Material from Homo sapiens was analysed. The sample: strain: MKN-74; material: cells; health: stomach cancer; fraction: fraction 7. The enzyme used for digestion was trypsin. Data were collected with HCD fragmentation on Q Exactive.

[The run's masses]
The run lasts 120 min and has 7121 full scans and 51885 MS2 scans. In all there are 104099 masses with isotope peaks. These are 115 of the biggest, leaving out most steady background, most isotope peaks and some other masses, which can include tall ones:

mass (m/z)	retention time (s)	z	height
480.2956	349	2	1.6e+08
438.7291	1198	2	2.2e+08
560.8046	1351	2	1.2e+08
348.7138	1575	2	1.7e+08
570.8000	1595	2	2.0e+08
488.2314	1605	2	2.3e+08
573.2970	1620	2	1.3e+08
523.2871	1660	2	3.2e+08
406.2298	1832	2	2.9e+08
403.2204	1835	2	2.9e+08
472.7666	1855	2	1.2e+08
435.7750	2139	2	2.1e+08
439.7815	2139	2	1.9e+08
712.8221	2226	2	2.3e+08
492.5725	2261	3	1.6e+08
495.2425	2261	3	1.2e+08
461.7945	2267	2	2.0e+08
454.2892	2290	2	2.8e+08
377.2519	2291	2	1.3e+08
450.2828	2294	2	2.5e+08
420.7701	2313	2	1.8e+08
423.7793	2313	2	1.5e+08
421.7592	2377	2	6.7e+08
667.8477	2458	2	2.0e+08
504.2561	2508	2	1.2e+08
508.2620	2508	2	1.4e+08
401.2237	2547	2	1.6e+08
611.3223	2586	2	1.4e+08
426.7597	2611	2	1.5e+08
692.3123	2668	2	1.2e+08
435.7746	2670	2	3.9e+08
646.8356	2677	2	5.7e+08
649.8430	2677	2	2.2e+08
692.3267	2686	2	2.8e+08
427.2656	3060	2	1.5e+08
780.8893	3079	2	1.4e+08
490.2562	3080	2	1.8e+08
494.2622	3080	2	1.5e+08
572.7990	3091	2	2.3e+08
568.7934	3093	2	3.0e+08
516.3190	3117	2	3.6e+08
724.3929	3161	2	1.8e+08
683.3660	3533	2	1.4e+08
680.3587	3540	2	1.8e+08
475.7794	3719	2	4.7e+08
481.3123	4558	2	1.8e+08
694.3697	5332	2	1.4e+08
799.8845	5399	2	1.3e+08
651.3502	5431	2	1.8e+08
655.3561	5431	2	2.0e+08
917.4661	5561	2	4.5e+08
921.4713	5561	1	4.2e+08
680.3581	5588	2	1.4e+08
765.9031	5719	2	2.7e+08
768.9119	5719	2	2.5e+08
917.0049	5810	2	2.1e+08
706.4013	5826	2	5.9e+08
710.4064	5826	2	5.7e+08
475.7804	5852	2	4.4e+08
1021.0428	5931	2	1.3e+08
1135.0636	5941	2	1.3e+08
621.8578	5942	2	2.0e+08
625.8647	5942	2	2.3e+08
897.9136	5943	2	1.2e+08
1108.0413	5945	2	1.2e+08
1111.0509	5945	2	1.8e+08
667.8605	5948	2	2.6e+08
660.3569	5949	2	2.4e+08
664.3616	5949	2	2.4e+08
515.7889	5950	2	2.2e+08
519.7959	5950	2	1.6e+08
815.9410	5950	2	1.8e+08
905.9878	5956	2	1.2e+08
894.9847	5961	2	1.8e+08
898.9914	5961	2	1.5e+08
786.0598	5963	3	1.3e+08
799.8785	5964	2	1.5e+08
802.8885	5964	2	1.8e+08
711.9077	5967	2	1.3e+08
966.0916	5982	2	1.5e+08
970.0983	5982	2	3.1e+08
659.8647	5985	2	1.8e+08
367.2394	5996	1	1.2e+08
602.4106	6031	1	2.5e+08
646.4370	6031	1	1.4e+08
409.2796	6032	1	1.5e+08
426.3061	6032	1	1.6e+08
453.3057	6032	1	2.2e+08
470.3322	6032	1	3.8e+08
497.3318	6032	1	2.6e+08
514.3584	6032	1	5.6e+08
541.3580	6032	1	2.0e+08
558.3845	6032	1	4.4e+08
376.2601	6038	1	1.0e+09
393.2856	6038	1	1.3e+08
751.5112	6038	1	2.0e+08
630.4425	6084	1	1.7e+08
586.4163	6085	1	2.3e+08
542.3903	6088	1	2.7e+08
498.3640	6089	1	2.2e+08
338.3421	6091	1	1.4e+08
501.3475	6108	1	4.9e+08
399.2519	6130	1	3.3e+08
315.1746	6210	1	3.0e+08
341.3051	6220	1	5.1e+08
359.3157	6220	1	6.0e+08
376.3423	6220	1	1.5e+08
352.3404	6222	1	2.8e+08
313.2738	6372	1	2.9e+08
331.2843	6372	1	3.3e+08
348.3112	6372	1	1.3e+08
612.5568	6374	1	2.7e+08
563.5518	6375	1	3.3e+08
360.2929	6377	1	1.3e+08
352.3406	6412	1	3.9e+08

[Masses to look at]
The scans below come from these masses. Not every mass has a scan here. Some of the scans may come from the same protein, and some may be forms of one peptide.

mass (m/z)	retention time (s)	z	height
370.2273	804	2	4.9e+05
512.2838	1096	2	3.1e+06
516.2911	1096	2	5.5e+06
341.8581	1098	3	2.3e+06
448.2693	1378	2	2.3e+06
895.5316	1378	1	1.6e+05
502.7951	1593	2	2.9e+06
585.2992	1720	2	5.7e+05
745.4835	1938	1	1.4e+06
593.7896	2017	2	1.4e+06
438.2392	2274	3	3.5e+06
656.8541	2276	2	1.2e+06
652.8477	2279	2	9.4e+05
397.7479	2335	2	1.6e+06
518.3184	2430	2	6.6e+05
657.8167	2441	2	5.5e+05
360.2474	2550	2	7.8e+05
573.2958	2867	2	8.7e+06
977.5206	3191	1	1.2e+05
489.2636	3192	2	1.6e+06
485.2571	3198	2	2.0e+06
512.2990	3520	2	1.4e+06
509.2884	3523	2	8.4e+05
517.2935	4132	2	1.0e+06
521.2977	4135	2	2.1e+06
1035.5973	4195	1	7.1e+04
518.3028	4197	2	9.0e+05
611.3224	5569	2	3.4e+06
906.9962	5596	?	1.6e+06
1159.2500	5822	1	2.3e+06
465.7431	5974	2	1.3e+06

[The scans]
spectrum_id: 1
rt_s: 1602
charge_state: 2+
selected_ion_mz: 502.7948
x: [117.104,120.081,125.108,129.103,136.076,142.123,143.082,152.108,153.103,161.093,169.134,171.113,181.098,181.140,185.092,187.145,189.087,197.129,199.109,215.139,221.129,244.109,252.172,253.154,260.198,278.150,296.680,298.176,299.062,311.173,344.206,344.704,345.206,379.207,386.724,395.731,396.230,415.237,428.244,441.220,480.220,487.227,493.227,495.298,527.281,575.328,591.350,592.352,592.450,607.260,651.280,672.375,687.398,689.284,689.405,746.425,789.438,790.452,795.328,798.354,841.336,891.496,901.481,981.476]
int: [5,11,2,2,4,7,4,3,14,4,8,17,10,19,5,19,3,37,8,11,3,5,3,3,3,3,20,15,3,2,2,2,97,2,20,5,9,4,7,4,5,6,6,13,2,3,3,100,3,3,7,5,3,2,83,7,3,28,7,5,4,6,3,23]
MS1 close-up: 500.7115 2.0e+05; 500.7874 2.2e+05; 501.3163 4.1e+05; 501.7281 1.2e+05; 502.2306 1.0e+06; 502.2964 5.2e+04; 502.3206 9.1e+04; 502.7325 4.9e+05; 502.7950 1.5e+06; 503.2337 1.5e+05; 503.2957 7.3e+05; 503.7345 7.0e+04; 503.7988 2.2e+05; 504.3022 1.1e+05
Assigned peaks: {"TP-CO internal": 171.113, "TP-H2O internal": 181.098, "y1+": 181.140, "a2+": 187.145, "b2-H2O+": 197.129, "TP internal": 199.109, "b2+": 215.139, "y5++": 296.680, "b3-H2O+": 298.176, "PVN internal": 311.173, "y6++": 345.206, "y3-NH3+": 379.207, "y7-H2O++": 386.724, "y7++": 395.731, "y3+": 396.230, "y4+": 495.298, "y5-NH3+": 575.328, "b6-H2O+": 591.350, "y5+": 592.352, "y6-NH3+": 672.375, "y6+": 689.405, "y7+": 790.452, "y8+": 891.496}
Best match: LTTPPVNTR[+6.0201]
Assignment confidence: 99%

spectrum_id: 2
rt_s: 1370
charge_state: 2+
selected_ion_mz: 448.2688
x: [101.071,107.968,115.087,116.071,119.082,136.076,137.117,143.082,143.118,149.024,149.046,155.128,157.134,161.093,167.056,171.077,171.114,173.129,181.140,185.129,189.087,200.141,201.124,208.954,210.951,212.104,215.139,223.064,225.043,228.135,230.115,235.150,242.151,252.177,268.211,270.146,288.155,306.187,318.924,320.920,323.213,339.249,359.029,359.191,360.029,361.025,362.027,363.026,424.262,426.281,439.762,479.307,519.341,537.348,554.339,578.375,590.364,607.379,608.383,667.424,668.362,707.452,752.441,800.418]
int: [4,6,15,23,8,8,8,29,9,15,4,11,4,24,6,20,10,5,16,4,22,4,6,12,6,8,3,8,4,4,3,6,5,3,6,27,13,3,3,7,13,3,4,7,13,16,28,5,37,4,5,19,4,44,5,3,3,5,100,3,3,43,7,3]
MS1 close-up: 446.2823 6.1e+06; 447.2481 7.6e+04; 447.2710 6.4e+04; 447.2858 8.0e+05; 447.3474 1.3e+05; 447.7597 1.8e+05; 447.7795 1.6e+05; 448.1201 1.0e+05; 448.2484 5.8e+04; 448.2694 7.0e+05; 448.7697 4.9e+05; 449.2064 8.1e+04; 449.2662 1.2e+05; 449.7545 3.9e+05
Assigned peaks: {"AA-CO internal": 115.087, "AA internal": 143.082, "VA-CO internal": 143.118, "AL-CO internal": 157.134, "a2+": 161.093, "b2-H2O+": 171.077, "VA internal": 171.114, "TV-CO internal": 173.129, "y1+": 181.140, "AL internal": 185.129, "b2+": 189.087, "TV internal": 201.124, "LT internal": 215.139, "y2-NH3+": 235.150, "y2+": 252.177, "b3-H2O+": 270.146, "b3+": 288.155, "y3-NH3+": 306.187, "y3+": 323.213, "b4+": 359.191, "y4+": 424.262, "y5-H2O+": 519.341, "y5+": 537.348, "y6+": 608.383, "y7+": 707.452}
Best match: STVALTAAR[+6.0201]
Assignment confidence: 99%

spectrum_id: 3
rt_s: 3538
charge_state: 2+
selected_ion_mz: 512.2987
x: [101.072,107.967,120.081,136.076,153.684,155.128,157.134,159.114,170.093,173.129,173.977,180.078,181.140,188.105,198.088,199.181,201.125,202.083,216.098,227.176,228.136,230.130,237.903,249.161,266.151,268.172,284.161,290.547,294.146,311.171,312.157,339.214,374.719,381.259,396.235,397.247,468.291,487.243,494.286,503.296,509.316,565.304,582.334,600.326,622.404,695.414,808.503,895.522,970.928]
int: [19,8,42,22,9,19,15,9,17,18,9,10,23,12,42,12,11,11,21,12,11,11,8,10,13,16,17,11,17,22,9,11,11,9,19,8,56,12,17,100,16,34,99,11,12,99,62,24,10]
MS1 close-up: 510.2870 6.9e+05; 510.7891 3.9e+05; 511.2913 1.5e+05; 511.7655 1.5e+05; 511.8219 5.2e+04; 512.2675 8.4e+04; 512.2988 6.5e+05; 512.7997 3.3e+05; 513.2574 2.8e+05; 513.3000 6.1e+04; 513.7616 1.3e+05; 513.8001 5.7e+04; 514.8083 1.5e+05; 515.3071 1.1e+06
Assigned peaks: {"a1+": 101.072, "SI-CO internal": 173.129, "y1+": 181.140, "a2+": 188.105, "b2-H2O+": 198.088, "IL-CO internal": 199.181, "SI internal": 201.125, "NS internal": 202.083, "b2+": 216.098, "IL internal": 227.176, "LN internal": 228.136, "y2+": 268.172, "b3-H2O+": 311.171, "b3-NH3+": 312.157, "y3+": 381.259, "y7-NH3++": 396.235, "y4+": 468.291, "parent-H2O++": 503.296, "y5-NH3+": 565.304, "y5+": 582.334, "y6+": 695.414, "y7+": 808.503, "y8+": 895.522}
Best match: QSILNSLSR[+6.0201]
Assignment confidence: 99%

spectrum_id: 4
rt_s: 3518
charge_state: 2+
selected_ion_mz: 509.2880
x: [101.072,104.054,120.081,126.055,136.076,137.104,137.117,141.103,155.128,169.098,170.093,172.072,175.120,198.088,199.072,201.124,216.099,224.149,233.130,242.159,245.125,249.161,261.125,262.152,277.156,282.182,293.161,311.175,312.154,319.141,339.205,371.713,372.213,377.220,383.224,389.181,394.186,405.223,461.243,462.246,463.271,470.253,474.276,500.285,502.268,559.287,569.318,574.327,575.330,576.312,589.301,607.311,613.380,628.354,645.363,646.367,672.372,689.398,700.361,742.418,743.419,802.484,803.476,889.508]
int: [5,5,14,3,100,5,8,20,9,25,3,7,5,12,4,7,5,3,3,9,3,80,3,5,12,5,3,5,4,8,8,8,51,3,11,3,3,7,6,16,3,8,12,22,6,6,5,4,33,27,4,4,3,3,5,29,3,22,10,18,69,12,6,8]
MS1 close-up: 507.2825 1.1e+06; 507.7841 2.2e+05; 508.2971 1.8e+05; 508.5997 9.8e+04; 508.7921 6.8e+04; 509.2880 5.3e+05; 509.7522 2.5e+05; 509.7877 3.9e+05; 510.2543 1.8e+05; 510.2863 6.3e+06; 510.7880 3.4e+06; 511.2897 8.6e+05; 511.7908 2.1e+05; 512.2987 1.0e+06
Relative to scan 3, this peptide measures about 6.02 Da lighter. The peaks in common include that scan's b2+. Shifted by that mass: that scan's y1+ to 175.120, y2+ to 262.152, y5+ to 576.312, y6+ to 689.398, y7+ to 802.484.
Assigned peaks: {"a1+": 101.072, "y1+": 175.120, "b2-H2O+": 198.088, "b2-NH3+": 199.072, "b2+": 216.099, "y2-NH3+": 245.125, "y2+": 262.152, "b3-H2O+": 311.175, "b3-NH3+": 312.154, "parent-H2O++": 500.285, "y5-NH3+": 559.287, "y5+": 576.312, "y6-NH3+": 672.372, "y6+": 689.398, "y7+": 802.484, "y8+": 889.508}
Best match: QSILNSLSR
Assignment confidence: 99%

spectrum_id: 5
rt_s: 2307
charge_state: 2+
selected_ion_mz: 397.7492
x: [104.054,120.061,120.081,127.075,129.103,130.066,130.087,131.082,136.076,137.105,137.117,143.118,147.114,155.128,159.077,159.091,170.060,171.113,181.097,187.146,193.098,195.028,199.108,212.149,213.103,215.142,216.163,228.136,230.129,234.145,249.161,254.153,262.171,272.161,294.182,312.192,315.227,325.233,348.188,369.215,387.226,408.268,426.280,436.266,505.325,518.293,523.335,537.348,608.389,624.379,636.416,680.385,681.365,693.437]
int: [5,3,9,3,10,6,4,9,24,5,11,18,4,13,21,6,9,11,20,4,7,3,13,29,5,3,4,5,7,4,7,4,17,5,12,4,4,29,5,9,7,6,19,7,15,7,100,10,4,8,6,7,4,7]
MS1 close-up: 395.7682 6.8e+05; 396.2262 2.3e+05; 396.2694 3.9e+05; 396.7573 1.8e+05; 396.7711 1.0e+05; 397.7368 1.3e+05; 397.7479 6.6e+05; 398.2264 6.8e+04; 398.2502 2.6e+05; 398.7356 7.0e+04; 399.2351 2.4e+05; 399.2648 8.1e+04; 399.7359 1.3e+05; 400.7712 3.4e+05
Assigned peaks: {"a2+": 131.082, "y1-H2O+": 137.117, "GI-CO internal": 143.118, "y1+": 155.128, "b2+": 159.077, "GI internal": 171.113, "PT-H2O internal": 181.097, "TL-CO internal": 187.146, "PT internal": 199.108, "y2+": 212.149, "TL internal": 215.142, "b3-H2O+": 254.153, "y5++": 262.171, "b3+": 272.161, "IPT-H2O internal": 294.182, "IPT internal": 312.192, "y3+": 325.233, "b4+": 369.215, "y4-H2O+": 408.268, "y4+": 426.280, "y5-H2O+": 505.325, "y5+": 523.335, "y6+": 636.416, "y7+": 693.437}
Best match: TGIPTLGK[+8.0142]
Assignment confidence: 99%

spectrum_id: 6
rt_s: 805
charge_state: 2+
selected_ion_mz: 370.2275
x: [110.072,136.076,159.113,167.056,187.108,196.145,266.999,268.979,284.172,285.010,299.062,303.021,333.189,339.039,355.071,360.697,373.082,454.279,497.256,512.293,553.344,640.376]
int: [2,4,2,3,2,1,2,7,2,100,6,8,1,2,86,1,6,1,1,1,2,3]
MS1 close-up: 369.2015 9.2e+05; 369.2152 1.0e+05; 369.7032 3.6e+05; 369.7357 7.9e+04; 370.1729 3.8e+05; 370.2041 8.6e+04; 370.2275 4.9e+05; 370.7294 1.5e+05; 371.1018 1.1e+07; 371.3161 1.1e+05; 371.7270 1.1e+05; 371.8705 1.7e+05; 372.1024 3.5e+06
Assigned peaks: {"imm. H": 110.072, "a2+": 159.113, "b2+": 187.108, "y2+": 284.172, "y4+": 454.279, "y5+": 553.344, "y6+": 640.376}
Best match: VSVGIHK
Assignment confidence: 90%

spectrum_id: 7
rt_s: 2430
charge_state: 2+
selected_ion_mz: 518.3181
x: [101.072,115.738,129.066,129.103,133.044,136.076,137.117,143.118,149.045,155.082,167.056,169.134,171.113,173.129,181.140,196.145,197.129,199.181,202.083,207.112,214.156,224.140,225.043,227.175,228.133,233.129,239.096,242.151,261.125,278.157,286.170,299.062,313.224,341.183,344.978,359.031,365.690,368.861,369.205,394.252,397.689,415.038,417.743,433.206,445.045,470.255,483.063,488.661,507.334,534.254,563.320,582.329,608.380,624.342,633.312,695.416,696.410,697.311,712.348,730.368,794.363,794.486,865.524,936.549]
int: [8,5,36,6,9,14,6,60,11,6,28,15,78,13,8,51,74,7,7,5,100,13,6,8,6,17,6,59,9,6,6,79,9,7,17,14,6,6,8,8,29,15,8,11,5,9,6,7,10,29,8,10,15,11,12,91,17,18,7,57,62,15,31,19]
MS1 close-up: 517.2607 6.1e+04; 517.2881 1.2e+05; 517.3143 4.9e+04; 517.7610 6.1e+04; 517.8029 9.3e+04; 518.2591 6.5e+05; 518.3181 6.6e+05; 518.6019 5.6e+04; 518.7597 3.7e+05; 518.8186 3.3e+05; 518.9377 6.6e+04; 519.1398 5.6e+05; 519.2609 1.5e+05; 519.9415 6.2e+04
Assigned peaks: {"a2+": 143.118, "b2+": 171.113, "y1+": 181.140, "a3+": 214.156, "b3-H2O+": 224.140, "b3+": 242.151, "y2-NH3+": 278.157, "y3+": 394.252, "y4+": 507.334, "y5+": 608.380, "y6+": 695.416, "y7+": 794.486, "y8+": 865.524, "y9+": 936.549}
Best match: VAAVSTIVNR[+6.0201]
Assignment confidence: 99%

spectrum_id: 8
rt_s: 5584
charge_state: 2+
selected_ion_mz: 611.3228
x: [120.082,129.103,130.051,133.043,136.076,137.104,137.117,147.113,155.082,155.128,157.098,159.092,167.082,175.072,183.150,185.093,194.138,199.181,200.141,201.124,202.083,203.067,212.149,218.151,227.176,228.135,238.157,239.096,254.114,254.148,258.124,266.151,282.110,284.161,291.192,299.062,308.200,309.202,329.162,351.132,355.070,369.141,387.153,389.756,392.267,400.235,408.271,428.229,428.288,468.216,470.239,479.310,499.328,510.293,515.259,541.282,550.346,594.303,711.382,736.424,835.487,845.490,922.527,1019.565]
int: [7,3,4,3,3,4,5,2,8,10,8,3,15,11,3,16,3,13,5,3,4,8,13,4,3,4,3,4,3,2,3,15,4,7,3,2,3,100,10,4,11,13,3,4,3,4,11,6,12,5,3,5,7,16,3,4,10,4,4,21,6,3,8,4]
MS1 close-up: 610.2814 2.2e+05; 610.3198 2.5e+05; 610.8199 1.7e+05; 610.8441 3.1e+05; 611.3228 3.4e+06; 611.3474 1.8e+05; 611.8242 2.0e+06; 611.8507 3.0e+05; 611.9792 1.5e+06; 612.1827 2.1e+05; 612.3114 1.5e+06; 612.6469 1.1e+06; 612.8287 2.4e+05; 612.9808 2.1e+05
Assigned peaks: {"y1-H2O+": 137.117, "PG internal": 155.082, "y1+": 155.128, "SP-CO internal": 157.098, "imm. W": 159.092, "SP-H2O internal": 167.082, "a2+": 175.072, "SP internal": 185.093, "y2-H2O+": 194.138, "b2+": 203.067, "y2+": 212.149, "VPG internal": 254.148, "WA internal": 258.124, "PSV-H2O internal": 266.151, "b3-H2O+": 282.110, "PSV internal": 284.161, "y3-H2O+": 291.192, "y3+": 309.202, "WAA internal": 329.162, "b4-H2O+": 369.141, "b4+": 387.153, "y4+": 408.271, "VWAA internal": 428.229, "PSVW internal": 470.239, "y5+": 479.310, "y10++": 510.293, "PSVWA internal": 541.282, "y6+": 550.346, "y7+": 736.424, "y8+": 835.487, "y9+": 922.527}
Best match: DSPSVWAAVPGK[+8.0142]
Assignment confidence: 99%

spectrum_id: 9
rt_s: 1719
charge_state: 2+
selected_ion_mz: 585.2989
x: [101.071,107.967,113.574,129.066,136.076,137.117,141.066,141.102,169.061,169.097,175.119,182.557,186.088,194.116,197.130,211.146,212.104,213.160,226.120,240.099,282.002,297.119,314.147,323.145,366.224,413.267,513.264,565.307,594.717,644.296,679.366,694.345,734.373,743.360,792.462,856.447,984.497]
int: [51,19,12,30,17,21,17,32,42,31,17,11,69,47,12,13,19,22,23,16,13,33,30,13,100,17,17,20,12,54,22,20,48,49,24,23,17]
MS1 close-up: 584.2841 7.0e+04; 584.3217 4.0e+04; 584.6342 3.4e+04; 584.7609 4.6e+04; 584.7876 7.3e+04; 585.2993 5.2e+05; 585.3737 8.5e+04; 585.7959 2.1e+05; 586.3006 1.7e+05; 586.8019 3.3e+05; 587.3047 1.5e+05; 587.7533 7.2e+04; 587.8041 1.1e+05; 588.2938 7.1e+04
Assigned peaks: {"imm. Q": 101.071, "y1-H2O+": 137.117, "b2-NH3+": 169.061, "b2+": 186.088, "PN internal": 212.104, "LV internal": 213.160, "b3-NH3+": 297.119, "b3+": 314.147, "y3+": 366.224, "y4+": 513.264, "y5+": 644.296, "y6-CH4SO+": 679.366, "y6+": 743.360, "y7+": 856.447, "y8+": 984.497}
Best match: GQQLVMM[+15.9949]PNK[+8.0142]
Assignment confidence: 90%
Runners-up: GQQLVM[+15.9949]MPNK[+8.0142] 5%
Too few site-determining ions to place the modification firmly.

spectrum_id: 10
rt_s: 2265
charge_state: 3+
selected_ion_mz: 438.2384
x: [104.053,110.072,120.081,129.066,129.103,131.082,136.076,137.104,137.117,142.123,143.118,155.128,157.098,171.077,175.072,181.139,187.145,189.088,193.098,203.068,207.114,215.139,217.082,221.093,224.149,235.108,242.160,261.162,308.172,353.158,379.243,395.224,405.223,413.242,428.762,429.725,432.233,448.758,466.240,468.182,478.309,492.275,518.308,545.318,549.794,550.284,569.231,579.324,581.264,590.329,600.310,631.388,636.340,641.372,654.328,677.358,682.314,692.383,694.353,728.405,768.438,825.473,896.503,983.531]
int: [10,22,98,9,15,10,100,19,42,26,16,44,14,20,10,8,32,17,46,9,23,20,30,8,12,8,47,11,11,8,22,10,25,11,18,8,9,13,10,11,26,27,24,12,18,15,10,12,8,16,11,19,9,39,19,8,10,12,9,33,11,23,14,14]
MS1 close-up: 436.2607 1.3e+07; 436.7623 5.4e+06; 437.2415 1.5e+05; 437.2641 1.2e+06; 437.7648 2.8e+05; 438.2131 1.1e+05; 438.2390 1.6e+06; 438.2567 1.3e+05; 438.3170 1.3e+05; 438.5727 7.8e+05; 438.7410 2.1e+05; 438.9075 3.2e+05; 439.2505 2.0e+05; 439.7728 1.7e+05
Assigned peaks: {"imm. H": 110.072, "imm. Y": 136.076, "y1-H2O+": 137.117, "y1+": 155.128, "a2+": 187.145, "b2+": 215.139, "y2-H2O+": 224.149, "y2+": 242.160, "GHI internal": 308.172, "SAGH internal": 353.158, "y3+": 405.223, "y7++": 413.242, "parent-H2O+++": 432.233, "y8++": 448.758, "y9++": 492.275, "y4+": 518.308, "y10++": 549.794, "y11++": 600.310, "y5+": 631.388, "b7+": 682.314, "y7+": 825.473, "y8+": 896.503, "y9+": 983.531}
Best match: ITDSAGHILYSK[+8.0142]
Assignment confidence: 99%

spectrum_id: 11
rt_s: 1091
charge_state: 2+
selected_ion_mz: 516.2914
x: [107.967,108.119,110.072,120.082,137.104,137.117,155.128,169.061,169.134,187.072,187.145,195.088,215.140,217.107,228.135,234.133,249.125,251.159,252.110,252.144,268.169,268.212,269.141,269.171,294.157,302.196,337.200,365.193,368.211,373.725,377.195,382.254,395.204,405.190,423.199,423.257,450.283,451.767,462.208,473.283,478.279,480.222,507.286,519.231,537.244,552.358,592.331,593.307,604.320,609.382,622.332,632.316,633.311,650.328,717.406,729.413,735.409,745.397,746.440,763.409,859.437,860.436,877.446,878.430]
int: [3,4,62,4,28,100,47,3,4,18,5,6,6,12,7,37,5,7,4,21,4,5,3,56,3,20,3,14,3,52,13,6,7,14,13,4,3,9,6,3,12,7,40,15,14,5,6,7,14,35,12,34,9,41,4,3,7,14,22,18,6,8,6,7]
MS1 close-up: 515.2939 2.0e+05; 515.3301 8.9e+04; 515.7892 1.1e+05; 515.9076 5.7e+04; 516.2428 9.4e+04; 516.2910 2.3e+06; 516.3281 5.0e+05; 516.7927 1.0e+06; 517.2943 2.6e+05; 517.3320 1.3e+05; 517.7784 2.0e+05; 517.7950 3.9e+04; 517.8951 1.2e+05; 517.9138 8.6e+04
Assigned peaks: {"imm. H": 110.072, "y1-H2O+": 137.117, "y1+": 155.128, "b2-H2O+": 169.061, "b2+": 187.072, "HG internal": 195.088, "IN internal": 228.135, "y2-H2O+": 251.159, "HGG internal": 252.110, "y2-NH3+": 252.144, "y5-NH3++": 268.169, "y2+": 269.171, "GVH internal": 294.157, "HGGL internal": 365.193, "y7++": 373.725, "y3+": 382.254, "a4+": 395.204, "b4-H2O+": 405.190, "b4+": 423.199, "y8++": 423.257, "y9++": 451.767, "b5-H2O+": 462.208, "b5+": 480.222, "parent-H2O++": 507.286, "b6-H2O+": 519.231, "b6+": 537.244, "y5+": 552.358, "y6+": 609.382, "a7+": 622.332, "b7-H2O+": 632.316, "b7+": 650.328, "y7-NH3+": 729.413, "b8-H2O+": 745.397, "y7+": 746.440, "b8+": 763.409, "b9-H2O+": 859.437, "b9-NH3+": 860.436, "b9+": 877.446}
Best match: EGVHGGLINK[+8.0142]
Assignment confidence: 99%

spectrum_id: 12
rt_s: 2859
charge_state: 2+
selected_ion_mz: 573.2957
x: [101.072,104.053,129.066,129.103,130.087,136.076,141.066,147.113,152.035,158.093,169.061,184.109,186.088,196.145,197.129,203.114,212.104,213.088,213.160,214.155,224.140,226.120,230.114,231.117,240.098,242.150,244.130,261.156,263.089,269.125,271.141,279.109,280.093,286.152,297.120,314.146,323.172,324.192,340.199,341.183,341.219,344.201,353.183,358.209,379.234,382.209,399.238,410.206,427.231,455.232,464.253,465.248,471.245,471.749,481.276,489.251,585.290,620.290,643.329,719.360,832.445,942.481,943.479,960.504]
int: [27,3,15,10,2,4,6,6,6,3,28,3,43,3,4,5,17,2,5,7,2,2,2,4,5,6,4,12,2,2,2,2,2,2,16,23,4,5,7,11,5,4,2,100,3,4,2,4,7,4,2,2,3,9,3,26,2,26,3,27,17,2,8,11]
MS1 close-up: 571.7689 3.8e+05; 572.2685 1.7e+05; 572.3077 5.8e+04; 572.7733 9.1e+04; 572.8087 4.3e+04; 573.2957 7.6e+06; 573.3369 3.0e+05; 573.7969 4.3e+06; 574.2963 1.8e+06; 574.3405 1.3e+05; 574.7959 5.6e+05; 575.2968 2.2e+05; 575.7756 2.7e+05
Compared with scan 9, this peptide measures about 24.01 Da lighter. Shared peaks include that scan's b2+ and b3+. Moved by the same mass: that scan's y4+ to 489.251, y5+ to 620.290, y6+ to 719.360, y7+ to 832.445, y8+ to 960.504.
Assigned peaks: {"imm. Q": 101.072, "imm. M": 104.053, "y1-H2O+": 129.103, "y1-NH3+": 130.087, "y1+": 147.113, "a2+": 158.093, "b2-NH3+": 169.061, "PN-CO internal": 184.109, "b2+": 186.088, "PN internal": 212.104, "LV internal": 213.160, "QL-CO internal": 214.155, "VM internal": 231.117, "QL internal": 242.150, "y2-NH3+": 244.130, "y2+": 261.156, "MM internal": 263.089, "a3+": 286.152, "b3-NH3+": 297.120, "b3+": 314.146, "y3-H2O+": 340.199, "y3-NH3+": 341.183, "QLV internal": 341.219, "LVM internal": 344.201, "y3+": 358.209, "a4+": 399.238, "b4-NH3+": 410.206, "b4+": 427.231, "y4+": 489.251, "y5+": 620.290, "y6+": 719.360, "y7+": 832.445, "y8-NH3+": 943.479, "y8+": 960.504}
Best match: GQQLVMMPNK
Assignment confidence: 99%

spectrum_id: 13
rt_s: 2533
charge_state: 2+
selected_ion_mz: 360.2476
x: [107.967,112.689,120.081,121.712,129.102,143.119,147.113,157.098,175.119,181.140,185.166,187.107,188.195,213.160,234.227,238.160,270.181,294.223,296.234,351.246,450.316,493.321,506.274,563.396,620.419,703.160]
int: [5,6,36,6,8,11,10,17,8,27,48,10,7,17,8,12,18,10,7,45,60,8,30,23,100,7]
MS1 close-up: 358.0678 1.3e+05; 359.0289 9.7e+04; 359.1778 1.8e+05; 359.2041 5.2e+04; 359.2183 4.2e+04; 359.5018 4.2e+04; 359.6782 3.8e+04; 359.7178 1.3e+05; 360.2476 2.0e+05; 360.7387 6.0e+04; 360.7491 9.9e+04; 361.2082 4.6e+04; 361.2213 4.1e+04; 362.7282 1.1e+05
Assigned peaks: {"a2+": 129.102, "b2+": 157.098, "y1+": 181.140, "LV-CO internal": 185.166, "LV internal": 213.160, "y2+": 238.160, "b3+": 270.181, "y3+": 351.246, "y4+": 450.316, "y5+": 563.396, "y6+": 620.419}
Best match: VGLVIGR[+6.0201]
Assignment confidence: 50%
Runners-up: VGIVIGR[+6.0201] 50%
Mass alone cannot separate the I and L versions.

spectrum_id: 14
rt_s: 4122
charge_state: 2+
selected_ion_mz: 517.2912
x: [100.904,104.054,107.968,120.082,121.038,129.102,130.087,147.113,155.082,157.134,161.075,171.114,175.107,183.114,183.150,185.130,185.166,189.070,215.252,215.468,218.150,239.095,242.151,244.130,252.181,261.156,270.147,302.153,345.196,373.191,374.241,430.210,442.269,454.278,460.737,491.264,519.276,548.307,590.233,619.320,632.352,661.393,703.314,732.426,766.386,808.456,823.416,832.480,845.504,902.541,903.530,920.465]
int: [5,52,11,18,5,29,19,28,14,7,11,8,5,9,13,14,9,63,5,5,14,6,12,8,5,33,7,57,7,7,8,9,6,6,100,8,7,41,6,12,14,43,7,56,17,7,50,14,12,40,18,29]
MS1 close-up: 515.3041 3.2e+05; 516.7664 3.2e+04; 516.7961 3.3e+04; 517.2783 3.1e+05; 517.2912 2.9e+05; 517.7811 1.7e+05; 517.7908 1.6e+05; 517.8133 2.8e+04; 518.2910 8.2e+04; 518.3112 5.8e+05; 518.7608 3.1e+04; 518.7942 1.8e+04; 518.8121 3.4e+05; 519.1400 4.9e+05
Assigned peaks: {"imm. M": 104.054, "y1-H2O+": 129.102, "y1-NH3+": 130.087, "y1+": 147.113, "LA-CO internal": 157.134, "a2+": 161.075, "GL internal": 171.114, "LA internal": 185.130, "b2+": 189.070, "GLA internal": 242.151, "y2-NH3+": 244.130, "y2+": 261.156, "b3+": 302.153, "a4+": 345.196, "b4+": 373.191, "y3+": 374.241, "y5+": 548.307, "y6+": 661.393, "y7+": 732.426, "y8+": 845.504, "y9+": 902.541}
Best match: MGLALSSLNK
Assignment confidence: 99%

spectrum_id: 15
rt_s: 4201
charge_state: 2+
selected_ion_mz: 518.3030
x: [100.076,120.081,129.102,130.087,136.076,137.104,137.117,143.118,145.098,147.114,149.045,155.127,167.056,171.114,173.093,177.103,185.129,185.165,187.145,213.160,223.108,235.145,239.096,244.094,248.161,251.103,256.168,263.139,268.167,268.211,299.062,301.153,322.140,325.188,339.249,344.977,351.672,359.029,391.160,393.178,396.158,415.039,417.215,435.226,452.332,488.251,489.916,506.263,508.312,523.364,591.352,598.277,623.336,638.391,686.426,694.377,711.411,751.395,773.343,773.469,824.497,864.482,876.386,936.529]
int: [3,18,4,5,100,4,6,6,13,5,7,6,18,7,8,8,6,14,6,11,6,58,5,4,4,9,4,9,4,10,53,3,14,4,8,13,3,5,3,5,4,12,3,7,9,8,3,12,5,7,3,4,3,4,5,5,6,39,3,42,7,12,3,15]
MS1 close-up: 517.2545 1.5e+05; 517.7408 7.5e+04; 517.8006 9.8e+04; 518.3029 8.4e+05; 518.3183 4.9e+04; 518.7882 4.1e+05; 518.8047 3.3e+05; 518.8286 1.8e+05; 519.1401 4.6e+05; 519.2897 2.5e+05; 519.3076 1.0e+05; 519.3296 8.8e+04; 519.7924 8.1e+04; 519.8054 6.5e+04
Assigned peaks: {"imm. Y": 136.076, "y1-H2O+": 137.117, "y1+": 155.127, "a2+": 235.145, "ALA internal": 256.168, "b2+": 263.139, "y2+": 268.211, "SYA internal": 322.140, "y3+": 339.249, "SYAL internal": 435.226, "y4+": 452.332, "y5+": 523.364, "y7+": 773.469, "y8+": 936.529}
Best match: VYSYALALK[+8.0142]
Assignment confidence: 99%

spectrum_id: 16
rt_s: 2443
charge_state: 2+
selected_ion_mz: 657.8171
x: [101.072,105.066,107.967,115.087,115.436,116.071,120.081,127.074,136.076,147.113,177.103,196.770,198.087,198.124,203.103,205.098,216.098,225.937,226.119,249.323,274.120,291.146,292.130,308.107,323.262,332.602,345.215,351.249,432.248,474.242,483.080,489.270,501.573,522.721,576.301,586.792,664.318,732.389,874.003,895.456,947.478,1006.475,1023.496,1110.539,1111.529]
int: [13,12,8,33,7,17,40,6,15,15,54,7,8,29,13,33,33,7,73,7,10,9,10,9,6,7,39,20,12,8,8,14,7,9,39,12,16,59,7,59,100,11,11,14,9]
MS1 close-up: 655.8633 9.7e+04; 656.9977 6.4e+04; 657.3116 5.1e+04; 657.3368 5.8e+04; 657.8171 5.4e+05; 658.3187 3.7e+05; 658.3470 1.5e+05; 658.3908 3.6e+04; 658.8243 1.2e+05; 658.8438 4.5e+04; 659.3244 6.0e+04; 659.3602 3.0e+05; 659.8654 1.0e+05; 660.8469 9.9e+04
Assigned peaks: {"imm. Q": 101.072, "imm. F": 120.081, "imm. Y": 136.076, "y1+": 147.113, "a2+": 177.103, "SQ-H2O internal": 198.087, "b2+": 205.098, "SQ internal": 216.098, "b3-H2O+": 274.120, "b3+": 292.130, "y3+": 345.215, "y4+": 432.248, "y5+": 489.270, "y6+": 576.301, "y8+": 732.389, "y9+": 895.456, "y11+": 1110.539}
Best match: GFSQYGVSGSPTK
Assignment confidence: 90%

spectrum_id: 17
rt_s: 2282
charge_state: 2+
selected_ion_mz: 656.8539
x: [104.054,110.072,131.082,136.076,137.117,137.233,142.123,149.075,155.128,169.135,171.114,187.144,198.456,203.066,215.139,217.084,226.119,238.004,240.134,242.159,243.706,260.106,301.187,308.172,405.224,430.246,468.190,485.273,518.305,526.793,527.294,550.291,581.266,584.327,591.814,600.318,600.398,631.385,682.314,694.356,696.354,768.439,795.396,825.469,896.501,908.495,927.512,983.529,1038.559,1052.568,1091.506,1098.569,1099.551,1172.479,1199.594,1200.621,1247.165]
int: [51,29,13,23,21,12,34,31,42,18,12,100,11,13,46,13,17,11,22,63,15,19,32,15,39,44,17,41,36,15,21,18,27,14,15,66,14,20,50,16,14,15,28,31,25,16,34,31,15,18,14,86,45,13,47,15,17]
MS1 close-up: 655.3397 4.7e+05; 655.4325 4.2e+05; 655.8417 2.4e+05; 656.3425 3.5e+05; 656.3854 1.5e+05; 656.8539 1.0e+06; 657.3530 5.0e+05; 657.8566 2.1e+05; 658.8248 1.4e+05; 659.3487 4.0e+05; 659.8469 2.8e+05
Same neutral mass as scan 10, at another charge and at about the same time. The peaks in common include scan 10's y2+, y3+, y4+, y5+, y7+, y8+, y9+ and y11++.
Assigned peaks: {"imm. H": 110.072, "imm. Y": 136.076, "y1-H2O+": 137.117, "y1+": 155.128, "a2+": 187.144, "DS internal": 203.066, "b2+": 215.139, "y2+": 242.159, "GHI internal": 308.172, "y3+": 405.224, "y4+": 518.305, "HILY internal": 527.294, "y11++": 600.318, "y5+": 631.385, "b7+": 682.314, "y6+": 768.439, "b8+": 795.396, "y7+": 825.469, "y8+": 896.501, "b9+": 908.495, "y9+": 983.529, "y10+": 1098.569, "y11+": 1199.594}
Best match: ITDSAGHILYSK[+8.0142]
Assignment confidence: 99%

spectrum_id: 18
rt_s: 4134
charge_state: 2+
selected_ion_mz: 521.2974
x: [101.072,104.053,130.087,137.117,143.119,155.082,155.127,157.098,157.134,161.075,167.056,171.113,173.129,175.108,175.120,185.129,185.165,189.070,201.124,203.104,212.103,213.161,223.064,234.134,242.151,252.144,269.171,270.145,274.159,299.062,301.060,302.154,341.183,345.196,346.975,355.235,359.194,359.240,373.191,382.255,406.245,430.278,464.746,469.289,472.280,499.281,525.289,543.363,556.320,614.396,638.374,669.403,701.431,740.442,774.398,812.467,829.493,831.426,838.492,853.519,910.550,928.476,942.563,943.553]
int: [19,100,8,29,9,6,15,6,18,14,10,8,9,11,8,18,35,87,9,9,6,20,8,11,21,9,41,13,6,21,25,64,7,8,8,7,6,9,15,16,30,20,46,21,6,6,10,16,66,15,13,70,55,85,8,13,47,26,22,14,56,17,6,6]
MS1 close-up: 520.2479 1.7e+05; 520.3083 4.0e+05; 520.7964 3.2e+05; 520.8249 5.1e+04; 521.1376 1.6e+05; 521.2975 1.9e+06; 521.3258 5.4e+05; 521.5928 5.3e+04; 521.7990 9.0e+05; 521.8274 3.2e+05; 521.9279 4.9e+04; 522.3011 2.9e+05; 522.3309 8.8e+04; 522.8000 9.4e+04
Relative to scan 14, this peptide measures about 8.01 Da heavier. Shared peaks include that scan's b2+, b3+ and b4+. Shifted by that mass: that scan's y1+ to 155.127, y2+ to 269.171, y3+ to 382.255, y5+ to 556.320, y6+ to 669.403.
Assigned peaks: {"imm. M": 104.053, "y1-H2O+": 137.117, "GL-CO internal": 143.119, "y1+": 155.127, "LA-CO internal": 157.134, "a2+": 161.075, "GL internal": 171.113, "LS-CO internal": 173.129, "LA internal": 185.129, "b2+": 189.070, "LS internal": 201.124, "GLA internal": 242.151, "y2-NH3+": 252.144, "y2+": 269.171, "a3+": 274.159, "b3+": 302.154, "a4+": 345.196, "GLAL internal": 355.235, "ALSS internal": 359.194, "b4+": 373.191, "y3+": 382.255, "y4+": 469.289, "y5+": 556.320, "y6+": 669.403, "y7+": 740.442, "y8+": 853.519, "y9+": 910.550}
Best match: MGLALSSLNK[+8.0142]
Assignment confidence: 99%

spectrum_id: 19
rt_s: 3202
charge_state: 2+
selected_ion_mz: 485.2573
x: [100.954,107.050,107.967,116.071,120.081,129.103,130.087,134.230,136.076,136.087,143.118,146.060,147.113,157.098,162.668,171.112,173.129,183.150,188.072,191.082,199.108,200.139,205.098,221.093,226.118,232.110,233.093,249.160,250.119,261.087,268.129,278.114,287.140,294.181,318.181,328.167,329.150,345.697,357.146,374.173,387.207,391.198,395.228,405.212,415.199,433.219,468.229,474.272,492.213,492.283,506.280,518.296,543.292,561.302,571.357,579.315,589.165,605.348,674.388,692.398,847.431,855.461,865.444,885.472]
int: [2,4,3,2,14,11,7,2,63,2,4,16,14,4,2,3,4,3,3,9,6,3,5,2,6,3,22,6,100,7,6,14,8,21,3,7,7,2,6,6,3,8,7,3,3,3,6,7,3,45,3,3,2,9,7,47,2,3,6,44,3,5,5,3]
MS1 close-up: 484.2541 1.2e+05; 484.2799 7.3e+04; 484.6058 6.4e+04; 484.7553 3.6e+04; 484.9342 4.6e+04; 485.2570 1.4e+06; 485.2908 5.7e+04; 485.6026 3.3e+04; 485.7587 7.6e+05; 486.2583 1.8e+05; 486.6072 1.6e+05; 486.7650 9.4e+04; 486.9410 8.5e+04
Assigned peaks: {"imm. F": 120.081, "y1-H2O+": 129.103, "y1-NH3+": 130.087, "imm. Y": 136.076, "y1+": 147.113, "PT-CO internal": 171.112, "PT internal": 199.108, "a2+": 250.119, "b2-NH3+": 261.087, "b2+": 278.114, "y2+": 294.181, "b3-NH3+": 374.173, "b3+": 391.198, "y3+": 395.228, "y4-H2O+": 474.272, "y4+": 492.283, "y5-H2O+": 561.302, "y5+": 579.315, "y6-H2O+": 674.388, "y6+": 692.398, "y7+": 855.461}
Best match: NYLSPTFK
Assignment confidence: 99%

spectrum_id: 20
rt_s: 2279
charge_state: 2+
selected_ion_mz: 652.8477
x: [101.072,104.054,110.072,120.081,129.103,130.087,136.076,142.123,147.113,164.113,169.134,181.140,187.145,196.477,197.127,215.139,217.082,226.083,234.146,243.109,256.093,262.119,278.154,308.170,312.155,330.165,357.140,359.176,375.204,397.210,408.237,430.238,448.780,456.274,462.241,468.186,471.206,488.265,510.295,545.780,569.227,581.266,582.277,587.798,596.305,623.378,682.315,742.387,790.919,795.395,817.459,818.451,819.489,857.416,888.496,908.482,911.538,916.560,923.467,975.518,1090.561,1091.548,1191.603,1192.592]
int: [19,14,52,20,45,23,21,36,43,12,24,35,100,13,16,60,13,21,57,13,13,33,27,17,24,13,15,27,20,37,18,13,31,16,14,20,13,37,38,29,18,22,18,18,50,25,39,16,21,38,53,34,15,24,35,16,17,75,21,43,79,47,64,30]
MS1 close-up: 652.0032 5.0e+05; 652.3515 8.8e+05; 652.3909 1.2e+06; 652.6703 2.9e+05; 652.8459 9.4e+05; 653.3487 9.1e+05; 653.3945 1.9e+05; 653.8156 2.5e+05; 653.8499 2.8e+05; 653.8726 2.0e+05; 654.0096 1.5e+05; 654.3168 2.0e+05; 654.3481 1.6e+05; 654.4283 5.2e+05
Relative to scan 17, this peptide measures about 8.01 Da lighter. The peaks in common include that scan's b2+, b7+, b8+ and b9+. Moved by the same mass: that scan's y1+ to 147.113, y2+ to 234.146, y3+ to 397.210, y4+ to 510.295, y5+ to 623.378.
Assigned peaks: {"imm. H": 110.072, "y1-H2O+": 129.103, "y1-NH3+": 130.087, "imm. Y": 136.076, "y1+": 147.113, "a2+": 187.145, "b2-H2O+": 197.127, "b2+": 215.139, "TD internal": 217.082, "y2+": 234.146, "GHI internal": 308.170, "b3-H2O+": 312.155, "b3+": 330.165, "y3+": 397.210, "y9++": 488.265, "y4+": 510.295, "y10++": 545.780, "y11-NH3++": 587.798, "y11++": 596.305, "y5+": 623.378, "b7+": 682.315, "b8+": 795.395, "y7+": 817.459, "y8+": 888.496, "b9+": 908.482, "y9+": 975.518, "y10+": 1090.561, "y11+": 1191.603}
Best match: ITDSAGHILYSK
Assignment confidence: 99%

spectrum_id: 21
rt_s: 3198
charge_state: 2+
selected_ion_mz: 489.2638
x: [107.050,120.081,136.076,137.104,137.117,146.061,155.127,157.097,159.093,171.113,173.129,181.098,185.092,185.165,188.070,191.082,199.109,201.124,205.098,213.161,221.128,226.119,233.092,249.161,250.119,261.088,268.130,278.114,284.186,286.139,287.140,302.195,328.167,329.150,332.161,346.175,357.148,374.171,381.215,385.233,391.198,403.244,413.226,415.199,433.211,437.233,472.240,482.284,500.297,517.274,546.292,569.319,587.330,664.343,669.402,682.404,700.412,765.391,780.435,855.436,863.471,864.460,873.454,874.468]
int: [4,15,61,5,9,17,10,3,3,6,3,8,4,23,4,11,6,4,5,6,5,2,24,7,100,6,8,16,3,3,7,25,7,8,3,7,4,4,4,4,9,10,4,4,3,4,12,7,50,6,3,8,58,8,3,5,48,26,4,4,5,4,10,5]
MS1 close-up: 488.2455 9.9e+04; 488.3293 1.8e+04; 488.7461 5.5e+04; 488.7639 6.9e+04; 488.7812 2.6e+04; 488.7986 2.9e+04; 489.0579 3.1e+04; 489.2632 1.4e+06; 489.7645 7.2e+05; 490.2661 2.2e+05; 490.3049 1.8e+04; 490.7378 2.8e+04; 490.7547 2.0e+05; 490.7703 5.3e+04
Against scan 19, this peptide measures about 8.01 Da heavier. The peaks in common include that scan's b2+ and b3+. Moved by the same mass: scan 19's y1+ to 155.127, y2+ to 302.195, y3+ to 403.244, y4+ to 500.297, y5+ to 587.330.
Assigned peaks: {"imm. F": 120.081, "imm. Y": 136.076, "y1-H2O+": 137.117, "y1+": 155.127, "SP-CO internal": 157.097, "PT-CO internal": 171.113, "LS-CO internal": 173.129, "PT-H2O internal": 181.098, "SP internal": 185.092, "PT internal": 199.109, "LS internal": 201.124, "a2+": 250.119, "b2-NH3+": 261.088, "SPT-H2O internal": 268.130, "b2+": 278.114, "y2-H2O+": 284.186, "SPT internal": 286.139, "y2+": 302.195, "PTF-H2O internal": 328.167, "PTF internal": 346.175, "b3-NH3+": 374.171, "y3-H2O+": 385.233, "b3+": 391.198, "y3+": 403.244, "SPTF internal": 433.211, "y4-H2O+": 482.284, "y4+": 500.297, "y5-H2O+": 569.319, "y5+": 587.330, "y6-H2O+": 682.404, "y6+": 700.412, "y7+": 863.471}
Best match: NYLSPTFK[+8.0142]
Assignment confidence: 99%

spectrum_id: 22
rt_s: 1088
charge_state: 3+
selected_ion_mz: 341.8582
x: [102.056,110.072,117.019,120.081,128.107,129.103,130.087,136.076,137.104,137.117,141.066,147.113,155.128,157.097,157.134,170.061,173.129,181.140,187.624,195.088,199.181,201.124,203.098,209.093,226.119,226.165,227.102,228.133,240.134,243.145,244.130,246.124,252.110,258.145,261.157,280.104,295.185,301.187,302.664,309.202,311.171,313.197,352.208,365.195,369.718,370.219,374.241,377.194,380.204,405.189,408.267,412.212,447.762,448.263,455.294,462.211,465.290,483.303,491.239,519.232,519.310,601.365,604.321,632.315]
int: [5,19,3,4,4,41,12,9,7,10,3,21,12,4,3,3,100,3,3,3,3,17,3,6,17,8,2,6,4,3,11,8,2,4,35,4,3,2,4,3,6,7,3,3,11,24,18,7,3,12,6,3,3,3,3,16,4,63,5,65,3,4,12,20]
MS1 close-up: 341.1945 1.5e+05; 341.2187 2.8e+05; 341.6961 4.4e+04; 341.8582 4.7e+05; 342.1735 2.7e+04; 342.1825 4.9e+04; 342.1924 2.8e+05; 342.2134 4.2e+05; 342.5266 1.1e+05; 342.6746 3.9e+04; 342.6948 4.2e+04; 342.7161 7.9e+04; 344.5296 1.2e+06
Relative to scan 11, this peptide measures about 8.02 Da lighter. Moved by the same mass, divided by the ion's charge: scan 11's y1+ to 147.113, y2+ to 261.157, y3+ to 374.241, y6+ to 601.365, y7++ to 369.718.
Assigned peaks: {"a1+": 102.056, "imm. H": 110.072, "y1-H2O+": 129.103, "y1-NH3+": 130.087, "y1+": 147.113, "y3++": 187.624, "b4-H2O++": 203.098, "GGL internal": 228.133, "y2-H2O+": 243.145, "y2-NH3+": 244.130, "HGG internal": 252.110, "a3+": 258.145, "y2+": 261.157, "y6++": 301.187, "HGGL internal": 365.195, "y7++": 369.718, "y3+": 374.241, "b4-H2O+": 405.189, "y9++": 447.762, "y9++ isotope": 448.263, "b5-H2O+": 462.211, "b6-H2O+": 519.232, "y6+": 601.365, "b7-H2O+": 632.315}
Best match: EGVHGGLINK
Assignment confidence: 99%

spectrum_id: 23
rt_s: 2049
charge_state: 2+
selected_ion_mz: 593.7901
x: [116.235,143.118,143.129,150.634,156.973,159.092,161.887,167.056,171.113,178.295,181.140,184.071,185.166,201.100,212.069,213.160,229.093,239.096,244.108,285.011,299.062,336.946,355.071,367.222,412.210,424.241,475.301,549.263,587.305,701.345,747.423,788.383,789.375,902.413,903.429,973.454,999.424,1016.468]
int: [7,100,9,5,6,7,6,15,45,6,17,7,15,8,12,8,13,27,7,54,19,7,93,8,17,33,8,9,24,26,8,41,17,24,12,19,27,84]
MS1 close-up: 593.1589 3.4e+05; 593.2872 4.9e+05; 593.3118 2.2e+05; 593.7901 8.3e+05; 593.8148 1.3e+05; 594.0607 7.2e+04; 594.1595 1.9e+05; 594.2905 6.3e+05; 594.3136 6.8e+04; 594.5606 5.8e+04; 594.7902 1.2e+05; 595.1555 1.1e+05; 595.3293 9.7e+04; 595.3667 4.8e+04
Assigned peaks: {"a2+": 143.118, "imm. W": 159.092, "b2+": 171.113, "y1+": 181.140, "NN-CO internal": 201.100, "NN internal": 229.093, "GW internal": 244.108, "y2+": 367.222, "y3+": 424.241, "y9-H2O++": 549.263, "y4+": 587.305, "y5+": 701.345, "y6+": 788.383, "y8+": 1016.468}
Best match: AVNNSNYGWR[+6.0201]
Assignment confidence: 99%

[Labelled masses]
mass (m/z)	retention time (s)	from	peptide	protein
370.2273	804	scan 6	VSVGIHK	RRM1
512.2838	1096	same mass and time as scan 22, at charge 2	EGVHGGLINK	PFN1
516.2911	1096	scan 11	EGVHGGLINK[+8.0142]	PFN1
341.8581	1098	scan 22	EGVHGGLINK	PFN1
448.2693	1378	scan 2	STVALTAAR[+6.0201]	NAT10
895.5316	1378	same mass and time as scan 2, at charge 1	STVALTAAR[+6.0201]	NAT10
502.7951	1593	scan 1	LTTPPVNTR[+6.0201]	GCN1
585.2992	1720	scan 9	GQQLVMM[+15.9949]PNK[+8.0142] (site uncertain)	GSPT1 (or a close relative)
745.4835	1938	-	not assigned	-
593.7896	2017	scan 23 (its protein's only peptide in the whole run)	AVNNSNYGWR[+6.0201]	THOC1 (rests on one peptide)
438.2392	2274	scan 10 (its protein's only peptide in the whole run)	ITDSAGHILYSK[+8.0142]	TMED10 (rests on one peptide)
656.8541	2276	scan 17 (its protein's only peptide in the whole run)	ITDSAGHILYSK[+8.0142]	TMED10 (rests on one peptide)
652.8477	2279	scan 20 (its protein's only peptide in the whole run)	ITDSAGHILYSK	TMED10 (rests on one peptide)
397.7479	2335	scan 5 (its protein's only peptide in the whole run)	TGIPTLGK[+8.0142]	MTHFD2 (rests on one peptide)
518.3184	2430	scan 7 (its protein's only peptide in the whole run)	VAAVSTIVNR[+6.0201]	PNPLA8 (rests on one peptide)
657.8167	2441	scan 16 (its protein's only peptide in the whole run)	GFSQYGVSGSPTK	MIOS (rests on one peptide)
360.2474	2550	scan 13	VGLVIGR[+6.0201] (I or L uncertain)	FUBP1 (or a close relative)
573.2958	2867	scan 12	GQQLVMMPNK	GSPT1 (or a close relative)
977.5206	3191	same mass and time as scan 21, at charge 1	NYLSPTFK[+8.0142]	UGGT1 (or a close relative)
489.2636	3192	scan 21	NYLSPTFK[+8.0142]	UGGT1 (or a close relative)
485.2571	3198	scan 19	NYLSPTFK	UGGT1 (or a close relative)
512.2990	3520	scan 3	QSILNSLSR[+6.0201]	NAT10
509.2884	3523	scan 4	QSILNSLSR	NAT10
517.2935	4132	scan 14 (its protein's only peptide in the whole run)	MGLALSSLNK	SGTA (rests on one peptide)
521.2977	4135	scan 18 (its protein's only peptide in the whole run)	MGLALSSLNK[+8.0142]	SGTA (rests on one peptide)
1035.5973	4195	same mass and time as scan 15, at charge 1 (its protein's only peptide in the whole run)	VYSYALALK[+8.0142]	NUDT5 (rests on one peptide)
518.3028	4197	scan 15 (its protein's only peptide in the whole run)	VYSYALALK[+8.0142]	NUDT5 (rests on one peptide)
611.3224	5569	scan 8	DSPSVWAAVPGK[+8.0142]	PFN1
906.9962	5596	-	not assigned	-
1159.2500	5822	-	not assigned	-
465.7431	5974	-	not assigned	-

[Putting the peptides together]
- Scans 2, 3 and 4: 2 peptides of RNA cytidine acetyltransferase (NAT10, Q9H0A0). These scans cover residues 278-286 and 588-596 of its 1025 residues.
- Scans 8, 11 and 22: 2 peptides of Profilin-1 (PFN1, P07737). These scans cover residues 27-38 and 117-126 of its 140 residues.